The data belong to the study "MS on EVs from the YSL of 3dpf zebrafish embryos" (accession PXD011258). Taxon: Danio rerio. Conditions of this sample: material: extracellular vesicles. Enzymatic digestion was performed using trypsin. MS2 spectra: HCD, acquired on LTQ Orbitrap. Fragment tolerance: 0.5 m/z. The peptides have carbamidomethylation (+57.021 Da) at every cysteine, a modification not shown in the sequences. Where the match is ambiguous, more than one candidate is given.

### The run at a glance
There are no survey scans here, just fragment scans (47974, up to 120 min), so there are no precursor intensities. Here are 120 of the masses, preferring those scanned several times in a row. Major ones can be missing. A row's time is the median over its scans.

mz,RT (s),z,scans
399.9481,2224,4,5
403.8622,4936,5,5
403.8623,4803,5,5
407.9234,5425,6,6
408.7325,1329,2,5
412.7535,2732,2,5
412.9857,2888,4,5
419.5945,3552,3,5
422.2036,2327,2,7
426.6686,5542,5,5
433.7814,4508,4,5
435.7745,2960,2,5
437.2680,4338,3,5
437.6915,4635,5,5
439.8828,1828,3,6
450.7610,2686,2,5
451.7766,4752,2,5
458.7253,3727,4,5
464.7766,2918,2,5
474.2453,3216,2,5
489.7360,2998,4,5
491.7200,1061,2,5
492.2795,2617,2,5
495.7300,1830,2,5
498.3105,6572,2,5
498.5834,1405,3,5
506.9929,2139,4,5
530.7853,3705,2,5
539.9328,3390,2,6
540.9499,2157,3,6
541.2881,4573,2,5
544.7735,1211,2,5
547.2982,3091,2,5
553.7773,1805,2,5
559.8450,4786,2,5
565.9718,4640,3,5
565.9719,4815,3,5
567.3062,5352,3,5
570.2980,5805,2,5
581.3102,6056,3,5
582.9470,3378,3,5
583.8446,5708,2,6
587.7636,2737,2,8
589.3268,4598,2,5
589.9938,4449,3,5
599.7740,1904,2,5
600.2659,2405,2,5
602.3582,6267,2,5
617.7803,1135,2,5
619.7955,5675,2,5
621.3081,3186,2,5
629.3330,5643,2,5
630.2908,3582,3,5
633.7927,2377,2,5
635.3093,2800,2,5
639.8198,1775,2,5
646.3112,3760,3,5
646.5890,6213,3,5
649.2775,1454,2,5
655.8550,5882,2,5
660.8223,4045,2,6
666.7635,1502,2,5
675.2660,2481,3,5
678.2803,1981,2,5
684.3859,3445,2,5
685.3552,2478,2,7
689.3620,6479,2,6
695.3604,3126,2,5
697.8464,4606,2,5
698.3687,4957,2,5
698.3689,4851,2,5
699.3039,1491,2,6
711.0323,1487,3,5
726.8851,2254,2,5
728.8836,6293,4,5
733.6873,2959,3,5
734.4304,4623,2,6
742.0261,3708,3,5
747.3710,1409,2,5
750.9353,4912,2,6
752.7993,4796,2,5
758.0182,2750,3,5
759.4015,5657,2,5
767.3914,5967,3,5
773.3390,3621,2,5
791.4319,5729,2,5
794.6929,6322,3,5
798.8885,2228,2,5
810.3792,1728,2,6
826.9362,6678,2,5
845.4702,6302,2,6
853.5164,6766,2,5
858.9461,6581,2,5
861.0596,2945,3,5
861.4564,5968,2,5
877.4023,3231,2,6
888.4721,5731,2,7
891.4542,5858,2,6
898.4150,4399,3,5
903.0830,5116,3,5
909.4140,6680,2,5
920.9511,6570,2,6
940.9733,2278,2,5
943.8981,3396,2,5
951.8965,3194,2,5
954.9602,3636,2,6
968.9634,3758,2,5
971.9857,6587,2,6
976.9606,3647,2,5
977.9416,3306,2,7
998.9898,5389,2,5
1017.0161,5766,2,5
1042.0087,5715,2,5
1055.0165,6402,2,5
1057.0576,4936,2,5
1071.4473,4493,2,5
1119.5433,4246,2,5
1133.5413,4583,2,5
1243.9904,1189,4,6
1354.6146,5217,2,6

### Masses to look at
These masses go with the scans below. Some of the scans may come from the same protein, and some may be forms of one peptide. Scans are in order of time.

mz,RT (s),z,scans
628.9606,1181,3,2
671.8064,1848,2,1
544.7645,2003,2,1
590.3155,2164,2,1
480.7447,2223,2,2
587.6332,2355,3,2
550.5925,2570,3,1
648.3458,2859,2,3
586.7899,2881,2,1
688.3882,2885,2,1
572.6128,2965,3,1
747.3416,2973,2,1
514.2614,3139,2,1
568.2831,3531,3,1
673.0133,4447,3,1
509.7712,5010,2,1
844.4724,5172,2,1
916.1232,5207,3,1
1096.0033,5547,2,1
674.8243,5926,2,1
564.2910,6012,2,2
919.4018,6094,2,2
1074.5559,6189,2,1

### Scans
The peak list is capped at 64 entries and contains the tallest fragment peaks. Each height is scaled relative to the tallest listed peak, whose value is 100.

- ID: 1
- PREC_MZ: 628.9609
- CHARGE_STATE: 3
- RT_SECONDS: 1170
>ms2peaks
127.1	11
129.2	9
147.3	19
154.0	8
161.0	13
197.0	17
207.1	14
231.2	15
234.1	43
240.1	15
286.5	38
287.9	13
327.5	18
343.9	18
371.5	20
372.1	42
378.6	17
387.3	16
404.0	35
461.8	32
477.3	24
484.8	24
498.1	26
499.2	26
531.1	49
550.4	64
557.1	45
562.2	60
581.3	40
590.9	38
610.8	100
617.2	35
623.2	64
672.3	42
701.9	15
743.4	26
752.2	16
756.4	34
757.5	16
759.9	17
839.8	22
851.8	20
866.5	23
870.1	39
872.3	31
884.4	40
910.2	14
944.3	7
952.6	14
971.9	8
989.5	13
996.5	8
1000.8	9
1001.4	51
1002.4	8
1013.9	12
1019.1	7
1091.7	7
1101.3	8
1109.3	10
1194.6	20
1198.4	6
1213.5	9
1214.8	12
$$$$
ID: (ac)-RQSEEAEEQANSHLSK - 80%; alternatively anything else - 20%
Source protein: Myosin, heavy polypeptide 1.1, skeletal muscle (myhz1.1, B8A568), if the peptide is right
Peak annotations:
234.1  y2
372.1  b6++
623.2  p-H2O+++
672.3  b5
743.4  b6
756.4  y7
757.5  y7 iso1
866.5  y8-H2O
870.1  b15++
872.3  b7
884.4  y8
996.5  y9-NH3
1001.4  b8
1002.4  b8 iso1
1213.5  y11

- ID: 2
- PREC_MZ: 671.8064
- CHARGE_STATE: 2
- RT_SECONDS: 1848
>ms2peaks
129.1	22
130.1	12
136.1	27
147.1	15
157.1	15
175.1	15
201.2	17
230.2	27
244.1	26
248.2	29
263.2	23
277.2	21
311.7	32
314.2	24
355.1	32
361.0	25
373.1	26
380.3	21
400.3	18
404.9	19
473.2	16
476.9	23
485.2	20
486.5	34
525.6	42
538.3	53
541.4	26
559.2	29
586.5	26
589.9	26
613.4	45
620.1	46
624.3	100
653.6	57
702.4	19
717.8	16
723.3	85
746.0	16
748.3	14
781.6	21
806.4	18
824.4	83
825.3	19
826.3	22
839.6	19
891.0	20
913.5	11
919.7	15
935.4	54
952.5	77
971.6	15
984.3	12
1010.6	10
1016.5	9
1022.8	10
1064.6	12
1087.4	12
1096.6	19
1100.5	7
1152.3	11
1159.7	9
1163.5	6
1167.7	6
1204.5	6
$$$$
ID: (ac)-GGSM(ox)QTVSSQFR - 80%; alternatively anything else - 20%
Source protein: Myosin, heavy polypeptide 1.1, skeletal muscle (myhz1.1, B8A568), if the peptide is right
Peak annotations:
129.1  a2
157.1  b2 or y1-H2O
175.1  y1
244.1  b3
373.1  b4-H2O
476.9  y8++
613.4  y11-H2O++
620.1  b6
624.3  y5
723.3  y6
806.4  b8
824.4  y7
825.3  y7 iso1
952.5  y8

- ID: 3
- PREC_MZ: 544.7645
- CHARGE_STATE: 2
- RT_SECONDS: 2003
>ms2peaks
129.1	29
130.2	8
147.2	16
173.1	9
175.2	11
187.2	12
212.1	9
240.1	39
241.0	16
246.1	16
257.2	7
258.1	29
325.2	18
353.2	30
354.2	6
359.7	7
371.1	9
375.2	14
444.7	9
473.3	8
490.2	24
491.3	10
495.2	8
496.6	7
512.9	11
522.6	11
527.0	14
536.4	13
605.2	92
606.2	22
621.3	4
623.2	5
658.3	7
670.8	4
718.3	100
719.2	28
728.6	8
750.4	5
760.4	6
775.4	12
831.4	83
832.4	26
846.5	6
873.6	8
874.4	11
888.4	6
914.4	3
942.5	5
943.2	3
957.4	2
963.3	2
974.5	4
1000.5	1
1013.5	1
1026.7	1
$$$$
ID: EQILDDEAR - 99%
Source protein: Mannosyl-oligosaccharide glucosidase isoform X1 (mogs, A0AC58JCS0)
Peak annotations:
175.2  y1
240.1  b2-H2O
246.1  y2
258.1  b2
353.2  b3-H2O
359.7  y6++
371.1  b3
375.2  y3
473.3  y4-NH3
490.2  y4
491.3  y4 iso1
605.2  y5
606.2  y5 iso1
718.3  y6
719.2  y6 iso1
831.4  y7
832.4  y7 iso1
914.4  b8
942.5  y8-NH3

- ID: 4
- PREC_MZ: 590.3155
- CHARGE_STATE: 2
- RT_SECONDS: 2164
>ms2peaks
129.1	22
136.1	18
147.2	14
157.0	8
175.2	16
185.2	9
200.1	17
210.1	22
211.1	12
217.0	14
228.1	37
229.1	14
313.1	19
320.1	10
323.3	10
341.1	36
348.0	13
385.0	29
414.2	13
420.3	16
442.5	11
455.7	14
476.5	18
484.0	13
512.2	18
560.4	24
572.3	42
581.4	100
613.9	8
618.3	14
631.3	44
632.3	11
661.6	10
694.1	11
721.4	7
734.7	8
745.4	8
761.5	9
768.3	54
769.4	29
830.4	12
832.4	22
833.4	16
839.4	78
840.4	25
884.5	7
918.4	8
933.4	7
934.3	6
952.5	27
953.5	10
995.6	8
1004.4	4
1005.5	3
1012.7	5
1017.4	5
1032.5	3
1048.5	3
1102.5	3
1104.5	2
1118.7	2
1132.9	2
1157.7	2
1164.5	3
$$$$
ID: (ac)-NALAHAVQSAR - 75%; alternatively anything else - 25%
Source protein: Myosin, heavy polypeptide 1.1, skeletal muscle (myhz1.1, B8A568), if the peptide is right
Peak annotations:
129.1  a1
157.0  b1
175.2  y1
200.1  a2
210.1  b2-H2O
228.1  b2
313.1  a3
323.3  b3-H2O
341.1  b3
385.0  y7++
420.3  y8++
512.2  y10++
560.4  y5
581.4  p-H2O++
631.3  y6
632.3  y6 iso1
768.3  y7
769.4  y7 iso1
830.4  b8-NH3
839.4  y8
840.4  y8 iso1
952.5  y9
953.5  y9 iso1

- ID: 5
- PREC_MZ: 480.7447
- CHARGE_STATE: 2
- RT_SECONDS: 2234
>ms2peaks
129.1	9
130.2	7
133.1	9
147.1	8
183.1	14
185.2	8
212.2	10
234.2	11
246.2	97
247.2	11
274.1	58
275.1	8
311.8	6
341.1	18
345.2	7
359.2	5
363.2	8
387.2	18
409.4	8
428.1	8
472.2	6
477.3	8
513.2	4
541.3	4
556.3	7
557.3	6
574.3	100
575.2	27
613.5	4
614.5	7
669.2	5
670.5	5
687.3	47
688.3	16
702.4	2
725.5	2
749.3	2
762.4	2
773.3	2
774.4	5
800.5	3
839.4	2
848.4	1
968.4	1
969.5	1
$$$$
ID: CLIPNESK - 99%
Source protein: Myosin, heavy polypeptide 1.1, skeletal muscle (myhz1.1, B8A568)
Peak annotations:
129.1  y1-H2O
133.1  a1
147.1  y1
234.2  y2
246.2  a2
274.1  b2
345.2  y3-H2O
359.2  a3
363.2  y3
387.2  b3
477.3  y4
556.3  y5-H2O
574.3  y5
575.2  y5 iso1
670.5  y6-NH3
687.3  y6
688.3  y6 iso1
800.5  y7

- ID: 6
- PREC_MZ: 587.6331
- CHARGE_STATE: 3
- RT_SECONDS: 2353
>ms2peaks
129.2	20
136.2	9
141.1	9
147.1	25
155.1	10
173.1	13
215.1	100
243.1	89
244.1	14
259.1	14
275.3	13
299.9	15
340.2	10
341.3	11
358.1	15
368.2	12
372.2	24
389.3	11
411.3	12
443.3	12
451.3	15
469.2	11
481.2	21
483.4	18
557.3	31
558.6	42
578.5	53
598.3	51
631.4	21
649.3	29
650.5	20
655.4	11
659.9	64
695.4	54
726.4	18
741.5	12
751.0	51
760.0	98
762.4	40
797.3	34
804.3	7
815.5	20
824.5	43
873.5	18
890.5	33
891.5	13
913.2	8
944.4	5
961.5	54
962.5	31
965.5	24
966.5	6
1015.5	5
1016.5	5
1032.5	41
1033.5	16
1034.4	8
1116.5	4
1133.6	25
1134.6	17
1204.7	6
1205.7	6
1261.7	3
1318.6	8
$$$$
ID: LEEAGGATAAQIEMNKK - 99%
Source protein: Myosin, heavy polypeptide 1.1, skeletal muscle (myhz1.1, B8A568)
Peak annotations:
147.1  y1
215.1  a2
243.1  b2
275.3  y2
372.2  b3
389.3  y3
443.3  b4
481.2  y8++
631.4  y12++
649.3  y5
659.9  y13++
695.4  y14++
760.0  y15++
762.4  y6
815.5  y16-H2O++
824.5  y16++
873.5  y7-NH3
890.5  y7
891.5  y7 iso1
961.5  y8
962.5  y8 iso1
1015.5  y9-NH3
1032.5  y9
1033.5  y9 iso1
1116.5  y10-NH3
1133.6  y10
1134.6  y10 iso1
1204.7  y11
1261.7  y12
1318.6  y13

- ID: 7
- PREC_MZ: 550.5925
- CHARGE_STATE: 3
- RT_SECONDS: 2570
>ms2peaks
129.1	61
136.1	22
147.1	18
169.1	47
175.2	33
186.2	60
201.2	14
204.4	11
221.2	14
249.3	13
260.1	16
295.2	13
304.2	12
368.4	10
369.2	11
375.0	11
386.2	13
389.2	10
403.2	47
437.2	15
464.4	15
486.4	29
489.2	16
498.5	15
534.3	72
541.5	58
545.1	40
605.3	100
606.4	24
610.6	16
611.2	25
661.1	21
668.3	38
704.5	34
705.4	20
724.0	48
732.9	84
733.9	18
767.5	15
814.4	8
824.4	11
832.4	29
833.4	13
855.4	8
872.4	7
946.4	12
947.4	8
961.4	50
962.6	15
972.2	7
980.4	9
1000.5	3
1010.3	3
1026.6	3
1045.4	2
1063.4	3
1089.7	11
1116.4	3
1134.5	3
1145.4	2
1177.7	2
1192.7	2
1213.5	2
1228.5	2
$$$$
ID: GQEDMKEQVAMVER - 99%
Source protein: Myosin, heavy polypeptide 1.1, skeletal muscle (myhz1.1, B8A568)
Peak annotations:
169.1  b2-NH3
175.2  y1
186.2  b2
304.2  y2
386.2  y3-NH3
403.2  y3
489.2  y12+++
534.3  y4
605.3  y5
606.4  y5 iso1
611.2  y10++
668.3  y11++
704.5  y6
705.4  y6 iso1
724.0  y12-H2O++
732.9  y12++
814.4  y7-H2O
832.4  y7
833.4  y7 iso1
946.4  b8
947.4  b8 iso1
961.4  y8
962.6  y8 iso1
1045.4  b9
1089.7  y9
1116.4  b10

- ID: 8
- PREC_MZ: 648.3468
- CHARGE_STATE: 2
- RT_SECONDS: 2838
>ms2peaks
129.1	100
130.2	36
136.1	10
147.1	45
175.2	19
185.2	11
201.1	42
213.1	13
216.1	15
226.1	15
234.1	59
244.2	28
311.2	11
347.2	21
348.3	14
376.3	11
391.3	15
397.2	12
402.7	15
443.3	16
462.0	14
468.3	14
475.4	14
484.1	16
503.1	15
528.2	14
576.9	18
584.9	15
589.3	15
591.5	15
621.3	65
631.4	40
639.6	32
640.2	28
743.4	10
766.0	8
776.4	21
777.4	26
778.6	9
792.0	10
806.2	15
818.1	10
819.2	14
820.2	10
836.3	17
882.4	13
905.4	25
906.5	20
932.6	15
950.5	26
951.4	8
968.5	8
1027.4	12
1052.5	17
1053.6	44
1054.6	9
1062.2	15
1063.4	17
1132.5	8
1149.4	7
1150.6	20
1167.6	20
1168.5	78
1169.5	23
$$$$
ID: KDFETSQLLSK - 99%
Source protein: Myosin, heavy polypeptide 1.1, skeletal muscle (myhz1.1, B8A568)
Peak annotations:
129.1  y1-H2O
147.1  y1
216.1  a2 or y2-H2O
226.1  b2-H2O
234.1  y2
244.2  b2
311.2  b5++
347.2  y3
391.3  b3
443.3  y4-NH3
475.4  b8++
503.1  b4-NH3
621.3  b5
639.6  p-H2O++
776.4  y7
819.2  b7-NH3
820.2  b7-NH3 iso1
836.3  b7
905.4  y8
1052.5  y9
1132.5  b10-NH3
1167.6  y10

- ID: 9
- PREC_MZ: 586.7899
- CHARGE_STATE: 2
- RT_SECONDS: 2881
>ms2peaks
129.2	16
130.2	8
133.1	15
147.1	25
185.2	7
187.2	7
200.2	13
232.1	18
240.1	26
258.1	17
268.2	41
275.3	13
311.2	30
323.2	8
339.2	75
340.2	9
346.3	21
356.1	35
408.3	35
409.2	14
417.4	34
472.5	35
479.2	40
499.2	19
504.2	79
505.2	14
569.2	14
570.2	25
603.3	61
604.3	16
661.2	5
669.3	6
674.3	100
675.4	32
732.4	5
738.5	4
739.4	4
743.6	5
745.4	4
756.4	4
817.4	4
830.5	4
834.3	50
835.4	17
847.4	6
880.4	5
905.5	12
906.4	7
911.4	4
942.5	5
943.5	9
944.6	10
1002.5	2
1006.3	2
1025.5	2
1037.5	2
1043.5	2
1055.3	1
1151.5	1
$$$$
ID: (pyro)-QGVACAVSAAQK - 99%
Source protein: Large ribosomal subunit protein uL6 (rpl9, Q6DRM3)
Peak annotations:
129.2  y1-H2O
147.1  y1
240.1  a3
258.1  y2-NH3
268.2  b3
275.3  y2
311.2  a4
339.2  b4
346.3  y3
417.4  y4 or y8++
499.2  b5
504.2  y5
505.2  y5 iso1
570.2  b6
603.3  y6
604.3  y6 iso1
669.3  b7
674.3  y7
675.4  y7 iso1
739.4  b8-NH3
756.4  b8
817.4  y8-NH3
834.3  y8
835.4  y8 iso1
880.4  b10-H2O
905.5  y9
906.4  y9 iso1
1043.5  y11-H2O

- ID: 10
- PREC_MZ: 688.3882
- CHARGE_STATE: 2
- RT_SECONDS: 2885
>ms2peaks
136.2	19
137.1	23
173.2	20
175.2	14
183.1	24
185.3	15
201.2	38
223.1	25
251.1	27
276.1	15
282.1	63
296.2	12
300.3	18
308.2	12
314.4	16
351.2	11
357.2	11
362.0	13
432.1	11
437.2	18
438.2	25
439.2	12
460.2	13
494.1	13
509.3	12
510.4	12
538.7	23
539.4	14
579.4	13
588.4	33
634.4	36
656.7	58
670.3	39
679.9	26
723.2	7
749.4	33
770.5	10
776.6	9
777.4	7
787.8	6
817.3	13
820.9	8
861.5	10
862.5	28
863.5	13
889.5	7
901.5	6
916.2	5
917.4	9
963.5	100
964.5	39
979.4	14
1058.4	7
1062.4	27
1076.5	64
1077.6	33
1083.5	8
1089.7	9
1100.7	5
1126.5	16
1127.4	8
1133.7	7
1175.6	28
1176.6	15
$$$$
ID: VTVITLDTKEEK - 99%
Source protein: Myosin, heavy polypeptide 1.1, skeletal muscle (myhz1.1, B8A568)
Peak annotations:
173.2  a2
183.1  b2-H2O
201.2  b2
276.1  y2
282.1  b3-H2O
300.3  b3
588.4  y10++
634.4  y5
749.4  y6
862.5  y7
863.5  y7 iso1
963.5  y8
964.5  y8 iso1
1058.4  y9-H2O
1076.5  y9
1077.6  y9 iso1
1083.5  b10-NH3
1100.7  b10
1175.6  y10
1176.6  y10 iso1

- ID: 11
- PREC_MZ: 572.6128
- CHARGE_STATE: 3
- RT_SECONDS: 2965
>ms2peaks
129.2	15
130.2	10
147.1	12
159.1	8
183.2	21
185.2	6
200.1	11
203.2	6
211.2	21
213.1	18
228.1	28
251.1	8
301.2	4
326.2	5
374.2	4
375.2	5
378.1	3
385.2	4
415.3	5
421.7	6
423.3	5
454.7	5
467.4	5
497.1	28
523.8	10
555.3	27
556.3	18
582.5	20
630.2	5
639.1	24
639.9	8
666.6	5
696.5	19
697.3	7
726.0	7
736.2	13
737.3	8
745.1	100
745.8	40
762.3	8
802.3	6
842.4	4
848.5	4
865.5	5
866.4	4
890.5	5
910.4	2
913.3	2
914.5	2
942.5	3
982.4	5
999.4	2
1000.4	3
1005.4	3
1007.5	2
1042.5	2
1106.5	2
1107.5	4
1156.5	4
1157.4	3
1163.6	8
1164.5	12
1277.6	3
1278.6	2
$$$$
ID: LNPDIGTDKDAENWK - 99%
Source protein: L-lactate dehydrogenase B-A chain (ldhba, Q9PVK4)
Peak annotations:
129.2  y1-H2O
147.1  y1
159.1  imm W
200.1  a2
211.2  b2-NH3
228.1  b2
497.1  y13+++
582.5  y10++
639.1  y11++
696.5  y12++
736.2  y13-H2O++ or y13-NH3++
745.1  y13++
762.3  y6
890.5  y7
1005.4  y8
1106.5  y9
1163.6  y10

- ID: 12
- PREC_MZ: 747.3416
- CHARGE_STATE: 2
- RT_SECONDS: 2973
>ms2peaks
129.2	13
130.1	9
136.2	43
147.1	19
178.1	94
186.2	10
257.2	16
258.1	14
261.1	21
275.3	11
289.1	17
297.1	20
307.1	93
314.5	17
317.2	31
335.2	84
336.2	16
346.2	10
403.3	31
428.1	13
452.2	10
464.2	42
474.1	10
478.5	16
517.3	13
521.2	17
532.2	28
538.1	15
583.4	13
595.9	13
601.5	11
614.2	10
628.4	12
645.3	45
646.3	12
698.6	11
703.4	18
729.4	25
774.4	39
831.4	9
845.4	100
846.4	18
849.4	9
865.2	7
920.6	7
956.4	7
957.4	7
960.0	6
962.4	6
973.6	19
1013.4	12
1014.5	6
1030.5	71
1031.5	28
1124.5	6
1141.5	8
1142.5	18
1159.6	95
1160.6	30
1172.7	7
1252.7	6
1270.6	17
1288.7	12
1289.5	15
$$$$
ID: (ac)-YEEGQAELEGAQK - 80%; alternatively anything else - 20%
Source protein: Myosin, heavy polypeptide 1.1, skeletal muscle (myhz1.1, B8A568), if the peptide is right
Peak annotations:
136.2  imm Y
147.1  y1
178.1  a1
257.2  y2-H2O
275.3  y2
307.1  a2
317.2  b2-H2O
335.2  b2
346.2  y3
403.3  y4
464.2  b3
521.2  b4
532.2  y5
628.4  y6-NH3
645.3  y6
646.3  y6 iso1
703.4  b6-NH3
774.4  y7
831.4  b7-H2O
845.4  y8
846.4  y8 iso1
849.4  b7
956.4  y9-NH3
962.4  b8
973.6  y9
1030.5  y10
1031.5  y10 iso1
1141.5  y11-H2O
1142.5  y11-NH3
1159.6  y11
1160.6  y11 iso1
1270.6  y12-H2O
1288.7  y12

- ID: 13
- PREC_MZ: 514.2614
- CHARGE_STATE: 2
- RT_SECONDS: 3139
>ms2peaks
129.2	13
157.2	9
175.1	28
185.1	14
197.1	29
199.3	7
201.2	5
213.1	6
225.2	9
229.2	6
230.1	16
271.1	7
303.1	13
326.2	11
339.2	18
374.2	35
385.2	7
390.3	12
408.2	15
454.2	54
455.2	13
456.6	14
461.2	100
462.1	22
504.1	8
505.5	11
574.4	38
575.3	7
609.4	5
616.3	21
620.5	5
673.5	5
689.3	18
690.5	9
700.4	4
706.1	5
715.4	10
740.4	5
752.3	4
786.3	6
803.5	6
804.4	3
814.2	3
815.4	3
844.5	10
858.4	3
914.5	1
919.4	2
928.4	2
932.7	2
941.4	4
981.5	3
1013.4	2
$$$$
ID: (pyro)-QINDLSAQR - 50%; alternatively (pyro)-QLNDLSAQR - 50%
Mass alone cannot separate the I and L versions.
Source protein: Myosin, heavy polypeptide 1.1, skeletal muscle (myhz1.1, B8A568)
Peak annotations under the best match:
175.1  y1
197.1  a2
225.2  b2
303.1  y2
339.2  b3
374.2  y3
454.2  b4
455.2  b4 iso1
461.2  y4
462.1  y4 iso1
505.5  p-H2O++
574.4  y5
575.3  y5 iso1
689.3  y6
690.5  y6 iso1
786.3  y7-NH3
803.5  y7
804.4  y7 iso1

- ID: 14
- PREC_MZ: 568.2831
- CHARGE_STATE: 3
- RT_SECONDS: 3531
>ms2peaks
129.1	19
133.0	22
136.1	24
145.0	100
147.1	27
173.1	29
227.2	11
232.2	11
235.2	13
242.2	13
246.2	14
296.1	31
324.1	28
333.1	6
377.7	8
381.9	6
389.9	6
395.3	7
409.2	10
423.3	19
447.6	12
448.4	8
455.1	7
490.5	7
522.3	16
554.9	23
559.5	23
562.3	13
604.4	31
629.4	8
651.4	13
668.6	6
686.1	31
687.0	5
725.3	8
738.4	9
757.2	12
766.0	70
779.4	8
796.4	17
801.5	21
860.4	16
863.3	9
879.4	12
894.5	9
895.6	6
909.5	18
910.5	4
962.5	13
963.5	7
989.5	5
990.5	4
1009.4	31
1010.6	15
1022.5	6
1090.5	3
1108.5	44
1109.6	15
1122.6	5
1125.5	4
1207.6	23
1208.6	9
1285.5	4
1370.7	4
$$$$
ID: TACYVVDDKELYVK - 99%
Source protein: Myosin, heavy polypeptide 1.1, skeletal muscle (myhz1.1, B8A568)
Peak annotations:
129.1  y1-H2O
136.1  imm Y
145.0  a2
147.1  y1
173.1  b2
246.2  y2
333.1  b3
409.2  y3
447.6  y7++
522.3  y4
554.9  y9++
562.3  p-H2O+++
604.4  y10++
651.4  y5
686.1  y11++
766.0  y12++
779.4  y6
801.5  y13++
894.5  y7
895.6  y7 iso1
1009.4  y8
1010.6  y8 iso1
1090.5  y9-H2O
1108.5  y9
1109.6  y9 iso1
1207.6  y10
1208.6  y10 iso1
1370.7  y11

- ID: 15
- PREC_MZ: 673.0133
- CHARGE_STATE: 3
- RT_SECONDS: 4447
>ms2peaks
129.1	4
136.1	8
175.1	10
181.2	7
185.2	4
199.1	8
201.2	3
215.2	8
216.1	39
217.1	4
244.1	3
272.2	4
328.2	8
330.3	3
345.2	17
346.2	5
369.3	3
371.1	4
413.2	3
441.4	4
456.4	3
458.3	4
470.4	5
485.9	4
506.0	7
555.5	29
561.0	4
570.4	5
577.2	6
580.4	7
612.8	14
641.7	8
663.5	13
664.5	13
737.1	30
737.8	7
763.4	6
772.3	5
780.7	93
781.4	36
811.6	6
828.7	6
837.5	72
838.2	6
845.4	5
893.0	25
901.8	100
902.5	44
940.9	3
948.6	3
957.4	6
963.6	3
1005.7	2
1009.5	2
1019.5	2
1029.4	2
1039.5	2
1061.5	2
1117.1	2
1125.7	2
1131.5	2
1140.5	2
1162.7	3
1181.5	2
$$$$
ID: SQELSFTDVHFRPGQIR - 99%
Source protein: Tripeptidyl-peptidase 2 (tpp2, A0A8M1RJV2)
Peak annotations:
175.1  y1
199.1  b2-NH3
216.1  b2
328.2  b3-NH3
345.2  b3
456.4  y4-NH3
458.3  b4
506.0  y8++
555.5  y9++
570.4  y5
612.8  y10++
663.5  y11++
664.5  a6
737.1  y12++
780.7  y13++
901.8  y15++

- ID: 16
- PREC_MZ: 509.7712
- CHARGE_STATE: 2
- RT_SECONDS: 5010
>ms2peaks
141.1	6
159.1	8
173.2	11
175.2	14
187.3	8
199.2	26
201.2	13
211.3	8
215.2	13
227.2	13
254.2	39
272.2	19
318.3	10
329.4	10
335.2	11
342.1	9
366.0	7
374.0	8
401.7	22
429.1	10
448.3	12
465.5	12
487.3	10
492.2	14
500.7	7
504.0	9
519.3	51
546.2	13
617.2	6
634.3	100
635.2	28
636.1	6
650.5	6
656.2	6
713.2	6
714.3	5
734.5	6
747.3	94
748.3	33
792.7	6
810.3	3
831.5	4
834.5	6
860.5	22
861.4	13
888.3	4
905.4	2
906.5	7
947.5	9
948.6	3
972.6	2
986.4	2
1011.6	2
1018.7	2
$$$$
ID: ASLLDALCR - 99%
Source protein: Tripeptidyl-peptidase 2 (tpp2, A0A8M1RJV2)
Peak annotations:
141.1  b2-H2O
159.1  b2
175.2  y1
254.2  b3-H2O
272.2  b3
335.2  y2
448.3  y3
519.3  y4
617.2  y5-NH3
634.3  y5
635.2  y5 iso1
747.3  y6
748.3  y6 iso1
860.5  y7
861.4  y7 iso1
947.5  y8
948.6  y8 iso1

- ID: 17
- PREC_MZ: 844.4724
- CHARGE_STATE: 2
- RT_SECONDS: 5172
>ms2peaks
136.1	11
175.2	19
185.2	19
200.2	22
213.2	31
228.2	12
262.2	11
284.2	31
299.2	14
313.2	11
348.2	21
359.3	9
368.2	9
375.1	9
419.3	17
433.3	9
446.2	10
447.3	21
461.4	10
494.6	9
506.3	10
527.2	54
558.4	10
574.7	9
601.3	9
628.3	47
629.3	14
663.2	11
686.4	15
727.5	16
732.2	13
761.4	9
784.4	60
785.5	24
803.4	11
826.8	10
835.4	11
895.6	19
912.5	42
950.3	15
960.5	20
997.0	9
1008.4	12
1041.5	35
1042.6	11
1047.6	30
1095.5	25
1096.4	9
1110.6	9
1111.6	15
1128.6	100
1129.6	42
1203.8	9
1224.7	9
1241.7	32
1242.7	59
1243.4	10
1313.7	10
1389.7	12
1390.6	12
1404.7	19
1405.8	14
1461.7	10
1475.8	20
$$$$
ID: VLAYLSEQGVTPAAIR - 99%
Source protein: Probable phosphatase phospho1 (phospho1, Q6DBV4)
Peak annotations:
136.1  imm Y
175.2  y1
185.2  a2
213.2  b2
284.2  b3
359.3  y3
419.3  a4
447.3  b4
527.2  y5
628.3  y6
727.5  y7
784.4  y8
785.5  y8 iso1
835.4  p-H2O++
912.5  y9
1041.5  y10
1110.6  y11-H2O
1111.6  y11-NH3
1128.6  y11
1129.6  y11 iso1
1241.7  y12
1404.7  y13
1405.8  y13 iso1
1475.8  y14

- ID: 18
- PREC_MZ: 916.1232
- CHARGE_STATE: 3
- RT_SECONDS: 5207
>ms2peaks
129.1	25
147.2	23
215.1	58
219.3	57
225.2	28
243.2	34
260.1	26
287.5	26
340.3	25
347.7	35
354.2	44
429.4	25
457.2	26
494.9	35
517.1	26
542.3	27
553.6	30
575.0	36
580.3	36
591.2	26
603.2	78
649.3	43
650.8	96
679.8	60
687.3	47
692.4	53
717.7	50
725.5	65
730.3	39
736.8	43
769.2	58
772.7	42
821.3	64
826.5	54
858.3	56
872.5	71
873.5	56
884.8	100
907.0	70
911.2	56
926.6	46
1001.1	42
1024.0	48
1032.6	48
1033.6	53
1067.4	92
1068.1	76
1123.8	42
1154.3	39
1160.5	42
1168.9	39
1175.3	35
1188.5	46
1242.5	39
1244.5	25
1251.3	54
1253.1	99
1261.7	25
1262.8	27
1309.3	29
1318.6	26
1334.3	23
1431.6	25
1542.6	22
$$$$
Relative to scan 6, the neutral mass is about 985.47 Da heavier. The peaks in common include scan 6's y1, y5, y9, y12 and y13. Moved by the same mass, divided by the ion's charge: scan 6's y12++ to 1123.8 (y21++ here), y14++ to 1188.5 (y22++ here), y15++ to 1253.1 (y23++ here).
ID: ELEEISERLEEAGGATAAQIEMNKK - 99%
Source protein: Myosin, heavy polypeptide 1.1, skeletal muscle (myhz1.1, B8A568)
Peak annotations:
129.1  y1-H2O
147.2  y1
215.1  a2
225.2  b2-H2O
243.2  b2
354.2  b3-H2O
517.1  y9++
649.3  y5
858.3  b16++
1024.0  y19++
1032.6  y9
1067.4  y20++
1123.8  y21++
1188.5  y22++
1253.1  y23++
1261.7  y12
1309.3  y24++
1318.6  y13
1542.6  b14

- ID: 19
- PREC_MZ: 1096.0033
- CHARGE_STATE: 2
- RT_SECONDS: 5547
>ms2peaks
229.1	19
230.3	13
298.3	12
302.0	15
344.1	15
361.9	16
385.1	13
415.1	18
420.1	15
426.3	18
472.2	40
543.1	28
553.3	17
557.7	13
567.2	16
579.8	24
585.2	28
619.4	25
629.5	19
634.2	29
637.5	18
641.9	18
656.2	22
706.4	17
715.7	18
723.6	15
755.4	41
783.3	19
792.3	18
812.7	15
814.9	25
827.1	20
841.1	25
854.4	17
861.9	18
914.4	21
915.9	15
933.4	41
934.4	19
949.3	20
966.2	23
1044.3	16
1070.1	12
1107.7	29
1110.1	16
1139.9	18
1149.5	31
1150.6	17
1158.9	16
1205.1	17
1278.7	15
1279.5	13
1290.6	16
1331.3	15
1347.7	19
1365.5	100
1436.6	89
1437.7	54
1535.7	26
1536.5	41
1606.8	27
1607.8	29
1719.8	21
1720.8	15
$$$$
ID: N(deam)DLQLAVASESENLSDAEER - 90%; alternatively NDLQ(deam)LAVASESENLSDAEER - 5%
Too few site-determining ions to place the modification firmly.
Source protein: Myosin, heavy polypeptide 1.1, skeletal muscle (myhz1.1, B8A568)
Peak annotations under the best match:
344.1  b3
415.1  y3-H2O
472.2  b4
567.2  b5-H2O
585.2  b5
619.4  y5
656.2  b6
706.4  y6
755.4  b7
933.4  y8
934.4  y8 iso1
1149.5  y10
1150.6  y10 iso1
1278.7  y11
1279.5  y11 iso1
1365.5  y12
1436.6  y13
1437.7  y13 iso1
1535.7  y14
1606.8  y15
1607.8  y15 iso1
1719.8  y16
1720.8  y16 iso1

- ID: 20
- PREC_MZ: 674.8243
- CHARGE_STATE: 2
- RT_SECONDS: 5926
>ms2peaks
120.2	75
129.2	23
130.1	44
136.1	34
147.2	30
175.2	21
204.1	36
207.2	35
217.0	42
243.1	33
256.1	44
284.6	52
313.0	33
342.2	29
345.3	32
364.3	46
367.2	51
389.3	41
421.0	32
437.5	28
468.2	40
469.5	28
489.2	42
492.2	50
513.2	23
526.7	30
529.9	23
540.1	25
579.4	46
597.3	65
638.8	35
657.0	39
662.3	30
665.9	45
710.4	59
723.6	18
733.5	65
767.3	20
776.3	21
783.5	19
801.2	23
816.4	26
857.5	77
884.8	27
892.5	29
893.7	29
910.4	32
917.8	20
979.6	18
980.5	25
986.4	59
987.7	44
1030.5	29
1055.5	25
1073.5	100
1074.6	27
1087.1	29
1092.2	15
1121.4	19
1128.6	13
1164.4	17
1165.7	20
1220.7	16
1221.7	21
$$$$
ID: GAFSEFLETYGK - 99%
Source protein: Canalicular multispecific organic anion transporter 1 (abcc2, F1DB26)
Peak annotations:
120.2  imm F
129.2  b2 or y1-H2O
136.1  imm Y
147.2  y1
204.1  y2
367.2  y3
468.2  y4
492.2  b5
597.3  y5
665.9  p-H2O++
710.4  y6
857.5  y7
986.4  y8
1055.5  y9-H2O
1073.5  y9
1074.6  y9 iso1
1220.7  y10

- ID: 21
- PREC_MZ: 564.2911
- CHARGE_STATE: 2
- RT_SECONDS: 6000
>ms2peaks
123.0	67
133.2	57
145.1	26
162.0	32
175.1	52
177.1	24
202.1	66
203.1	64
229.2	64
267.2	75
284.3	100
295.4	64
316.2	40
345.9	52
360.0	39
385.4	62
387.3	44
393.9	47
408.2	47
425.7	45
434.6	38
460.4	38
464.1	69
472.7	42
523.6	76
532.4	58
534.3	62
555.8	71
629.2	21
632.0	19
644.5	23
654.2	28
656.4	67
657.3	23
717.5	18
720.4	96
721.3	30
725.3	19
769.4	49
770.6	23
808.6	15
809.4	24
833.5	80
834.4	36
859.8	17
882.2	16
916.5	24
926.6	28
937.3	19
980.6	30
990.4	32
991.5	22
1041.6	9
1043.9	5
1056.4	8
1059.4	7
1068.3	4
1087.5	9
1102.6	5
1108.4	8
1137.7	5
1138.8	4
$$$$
ID: M(ox)FLWM(ox)VIR - 99%
Source protein: a variant or close relative of Myosin, heavy polypeptide 1.1, skeletal muscle (myhz1.1, B8A568)
Peak annotations:
175.1  y1
267.2  a2
387.3  y3
408.2  b3
534.3  y4
720.4  y5
721.3  y5 iso1
833.5  y6
834.4  y6 iso1
980.6  y7

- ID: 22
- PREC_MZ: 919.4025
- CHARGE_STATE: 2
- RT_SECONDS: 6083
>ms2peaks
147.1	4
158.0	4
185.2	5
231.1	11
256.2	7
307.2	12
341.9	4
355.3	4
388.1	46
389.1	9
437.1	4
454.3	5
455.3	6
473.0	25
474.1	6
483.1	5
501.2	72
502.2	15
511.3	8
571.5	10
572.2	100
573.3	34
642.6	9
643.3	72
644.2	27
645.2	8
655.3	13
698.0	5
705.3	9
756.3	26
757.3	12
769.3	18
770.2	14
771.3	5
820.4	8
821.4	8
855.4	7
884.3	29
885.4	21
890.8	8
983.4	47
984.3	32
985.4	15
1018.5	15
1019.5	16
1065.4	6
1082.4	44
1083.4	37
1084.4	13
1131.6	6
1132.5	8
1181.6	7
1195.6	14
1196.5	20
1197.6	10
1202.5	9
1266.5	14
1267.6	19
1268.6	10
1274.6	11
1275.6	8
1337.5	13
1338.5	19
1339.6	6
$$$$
ID: (fo)-DDEIAALVVDNGSGM(ox)CK - 85%; alternatively anything else - 15%
Source protein: Actin, cytoplasmic 2 (actbb, Q7ZVF9)
Peak annotations:
147.1  y1
231.1  a2
307.2  y2
388.1  b3
389.1  b3 iso1
437.1  y3-NH3
454.3  y3
483.1  b4-H2O
501.2  b4
502.2  b4 iso1
511.3  y4
572.2  b5
573.3  b5 iso1
643.3  b6
644.2  b6 iso1
655.3  y6
756.3  b7
757.3  b7 iso1
769.3  y7
855.4  b8
884.3  y8
885.4  y8 iso1
983.4  y9
984.3  y9 iso1
1065.4  y10-NH3
1082.4  y10
1083.4  y10 iso1
1195.6  y11
1266.5  y12
1337.5  y13

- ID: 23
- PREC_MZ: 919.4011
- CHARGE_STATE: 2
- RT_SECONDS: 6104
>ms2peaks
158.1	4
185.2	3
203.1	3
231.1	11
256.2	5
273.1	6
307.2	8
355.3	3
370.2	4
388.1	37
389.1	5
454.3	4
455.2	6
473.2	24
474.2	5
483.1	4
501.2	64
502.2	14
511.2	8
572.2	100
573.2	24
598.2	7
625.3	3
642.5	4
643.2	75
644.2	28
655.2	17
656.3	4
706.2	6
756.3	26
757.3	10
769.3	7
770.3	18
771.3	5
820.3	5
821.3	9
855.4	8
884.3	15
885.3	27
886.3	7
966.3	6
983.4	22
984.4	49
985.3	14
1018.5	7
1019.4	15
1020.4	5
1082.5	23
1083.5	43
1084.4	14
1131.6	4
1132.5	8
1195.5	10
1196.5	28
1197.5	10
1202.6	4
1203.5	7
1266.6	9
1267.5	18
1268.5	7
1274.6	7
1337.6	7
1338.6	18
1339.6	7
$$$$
The same precursor as scan 22 and at about the same time. Shared peaks include scan 22's y6, y7, y8, y9, y10, y11, y12 and y13.
ID: (fo)-DDEIAALVVDNGSGM(ox)CK - 90%
Source protein: Actin, cytoplasmic 2 (actbb, Q7ZVF9)
Peak annotations:
231.1  a2
307.2  y2
370.2  b3-H2O
388.1  b3
389.1  b3 iso1
454.3  y3
473.2  a4
483.1  b4-H2O
501.2  b4
502.2  b4 iso1
511.2  y4
572.2  b5
573.2  b5 iso1
598.2  y5
625.3  b6-H2O
643.2  b6
644.2  b6 iso1
655.2  y6
656.3  y6 iso1
756.3  b7
757.3  b7 iso1
769.3  y7
855.4  b8
884.3  y8
966.3  y9-NH3
983.4  y9
1082.5  y10
1195.5  y11
1266.6  y12
1337.6  y13

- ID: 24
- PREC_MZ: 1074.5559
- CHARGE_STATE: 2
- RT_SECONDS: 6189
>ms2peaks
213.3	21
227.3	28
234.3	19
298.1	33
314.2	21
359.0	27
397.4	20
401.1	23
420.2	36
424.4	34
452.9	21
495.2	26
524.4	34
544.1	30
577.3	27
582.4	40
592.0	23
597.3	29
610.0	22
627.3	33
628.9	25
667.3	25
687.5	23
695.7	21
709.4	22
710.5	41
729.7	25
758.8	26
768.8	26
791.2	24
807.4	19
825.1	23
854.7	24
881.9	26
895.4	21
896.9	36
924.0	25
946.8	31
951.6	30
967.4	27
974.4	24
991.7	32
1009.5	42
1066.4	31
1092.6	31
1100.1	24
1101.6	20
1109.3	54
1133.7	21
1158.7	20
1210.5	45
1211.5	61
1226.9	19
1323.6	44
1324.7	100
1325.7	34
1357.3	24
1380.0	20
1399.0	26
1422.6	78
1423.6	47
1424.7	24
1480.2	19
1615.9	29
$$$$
ID: ILASGANVVLTTGGIDDMCLK - 90%
Source protein: T-complex protein 1 subunit alpha (tcp1, Q9W792)
Peak annotations:
227.3  b2
298.1  b3
420.2  y3
495.2  b6-H2O
627.3  b7
709.4  b8-NH3
807.4  b9-H2O
1066.4  p-NH3++
1109.3  y10
1210.5  y11
1323.6  y12
1422.6  y13
1423.6  y13 iso1

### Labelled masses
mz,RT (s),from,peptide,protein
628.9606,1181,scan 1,(ac)-RQSEEAEEQANSHLSK (uncertain),"myhz1.1, if the peptide is right"
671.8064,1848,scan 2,(ac)-GGSM(ox)QTVSSQFR (uncertain),"myhz1.1, if the peptide is right"
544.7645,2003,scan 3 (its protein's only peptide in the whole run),EQILDDEAR,mogs (rests on one peptide)
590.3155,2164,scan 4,(ac)-NALAHAVQSAR (uncertain),"myhz1.1, if the peptide is right"
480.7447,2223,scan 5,CLIPNESK,myhz1.1
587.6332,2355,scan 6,LEEAGGATAAQIEMNKK,myhz1.1
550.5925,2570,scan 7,GQEDMKEQVAMVER,myhz1.1
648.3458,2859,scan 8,KDFETSQLLSK,myhz1.1
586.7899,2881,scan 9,(pyro)-QGVACAVSAAQK,rpl9
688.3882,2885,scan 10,VTVITLDTKEEK,myhz1.1
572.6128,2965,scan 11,LNPDIGTDKDAENWK,ldhba
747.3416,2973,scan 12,(ac)-YEEGQAELEGAQK (uncertain),"myhz1.1, if the peptide is right"
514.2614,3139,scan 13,(pyro)-QINDLSAQR (I or L uncertain),myhz1.1
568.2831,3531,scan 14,TACYVVDDKELYVK,myhz1.1
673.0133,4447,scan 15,SQELSFTDVHFRPGQIR,tpp2
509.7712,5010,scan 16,ASLLDALCR,tpp2
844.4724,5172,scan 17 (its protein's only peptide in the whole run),VLAYLSEQGVTPAAIR,phospho1 (rests on one peptide)
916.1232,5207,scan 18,ELEEISERLEEAGGATAAQIEMNKK,myhz1.1
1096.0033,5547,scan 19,N(deam)DLQLAVASESENLSDAEER (site uncertain),myhz1.1
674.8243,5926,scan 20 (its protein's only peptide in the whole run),GAFSEFLETYGK,abcc2 (rests on one peptide)
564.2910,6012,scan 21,M(ox)FLWM(ox)VIR,a variant or close relative of myhz1.1
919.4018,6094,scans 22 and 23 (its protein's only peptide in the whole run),(fo)-DDEIAALVVDNGSGM(ox)CK,actbb (rests on one peptide)
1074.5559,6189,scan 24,ILASGANVVLTTGGIDDMCLK,tcp1

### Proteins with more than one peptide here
- Scans 5, 6, 7, 8, 10, 13, 14, 18, 19 and 21: 10 peptides of Myosin, heavy polypeptide 1.1, skeletal muscle (myhz1.1, B8A568) or of its close relatives. Scans 1, 2, 4 and 12 may belong here too.
- Scans 15 and 16: 2 peptides of Tripeptidyl-peptidase 2 (tpp2, A0A8M1RJV2). These scans cover residues 645-661 and 1118-1126 of its 1249 residues.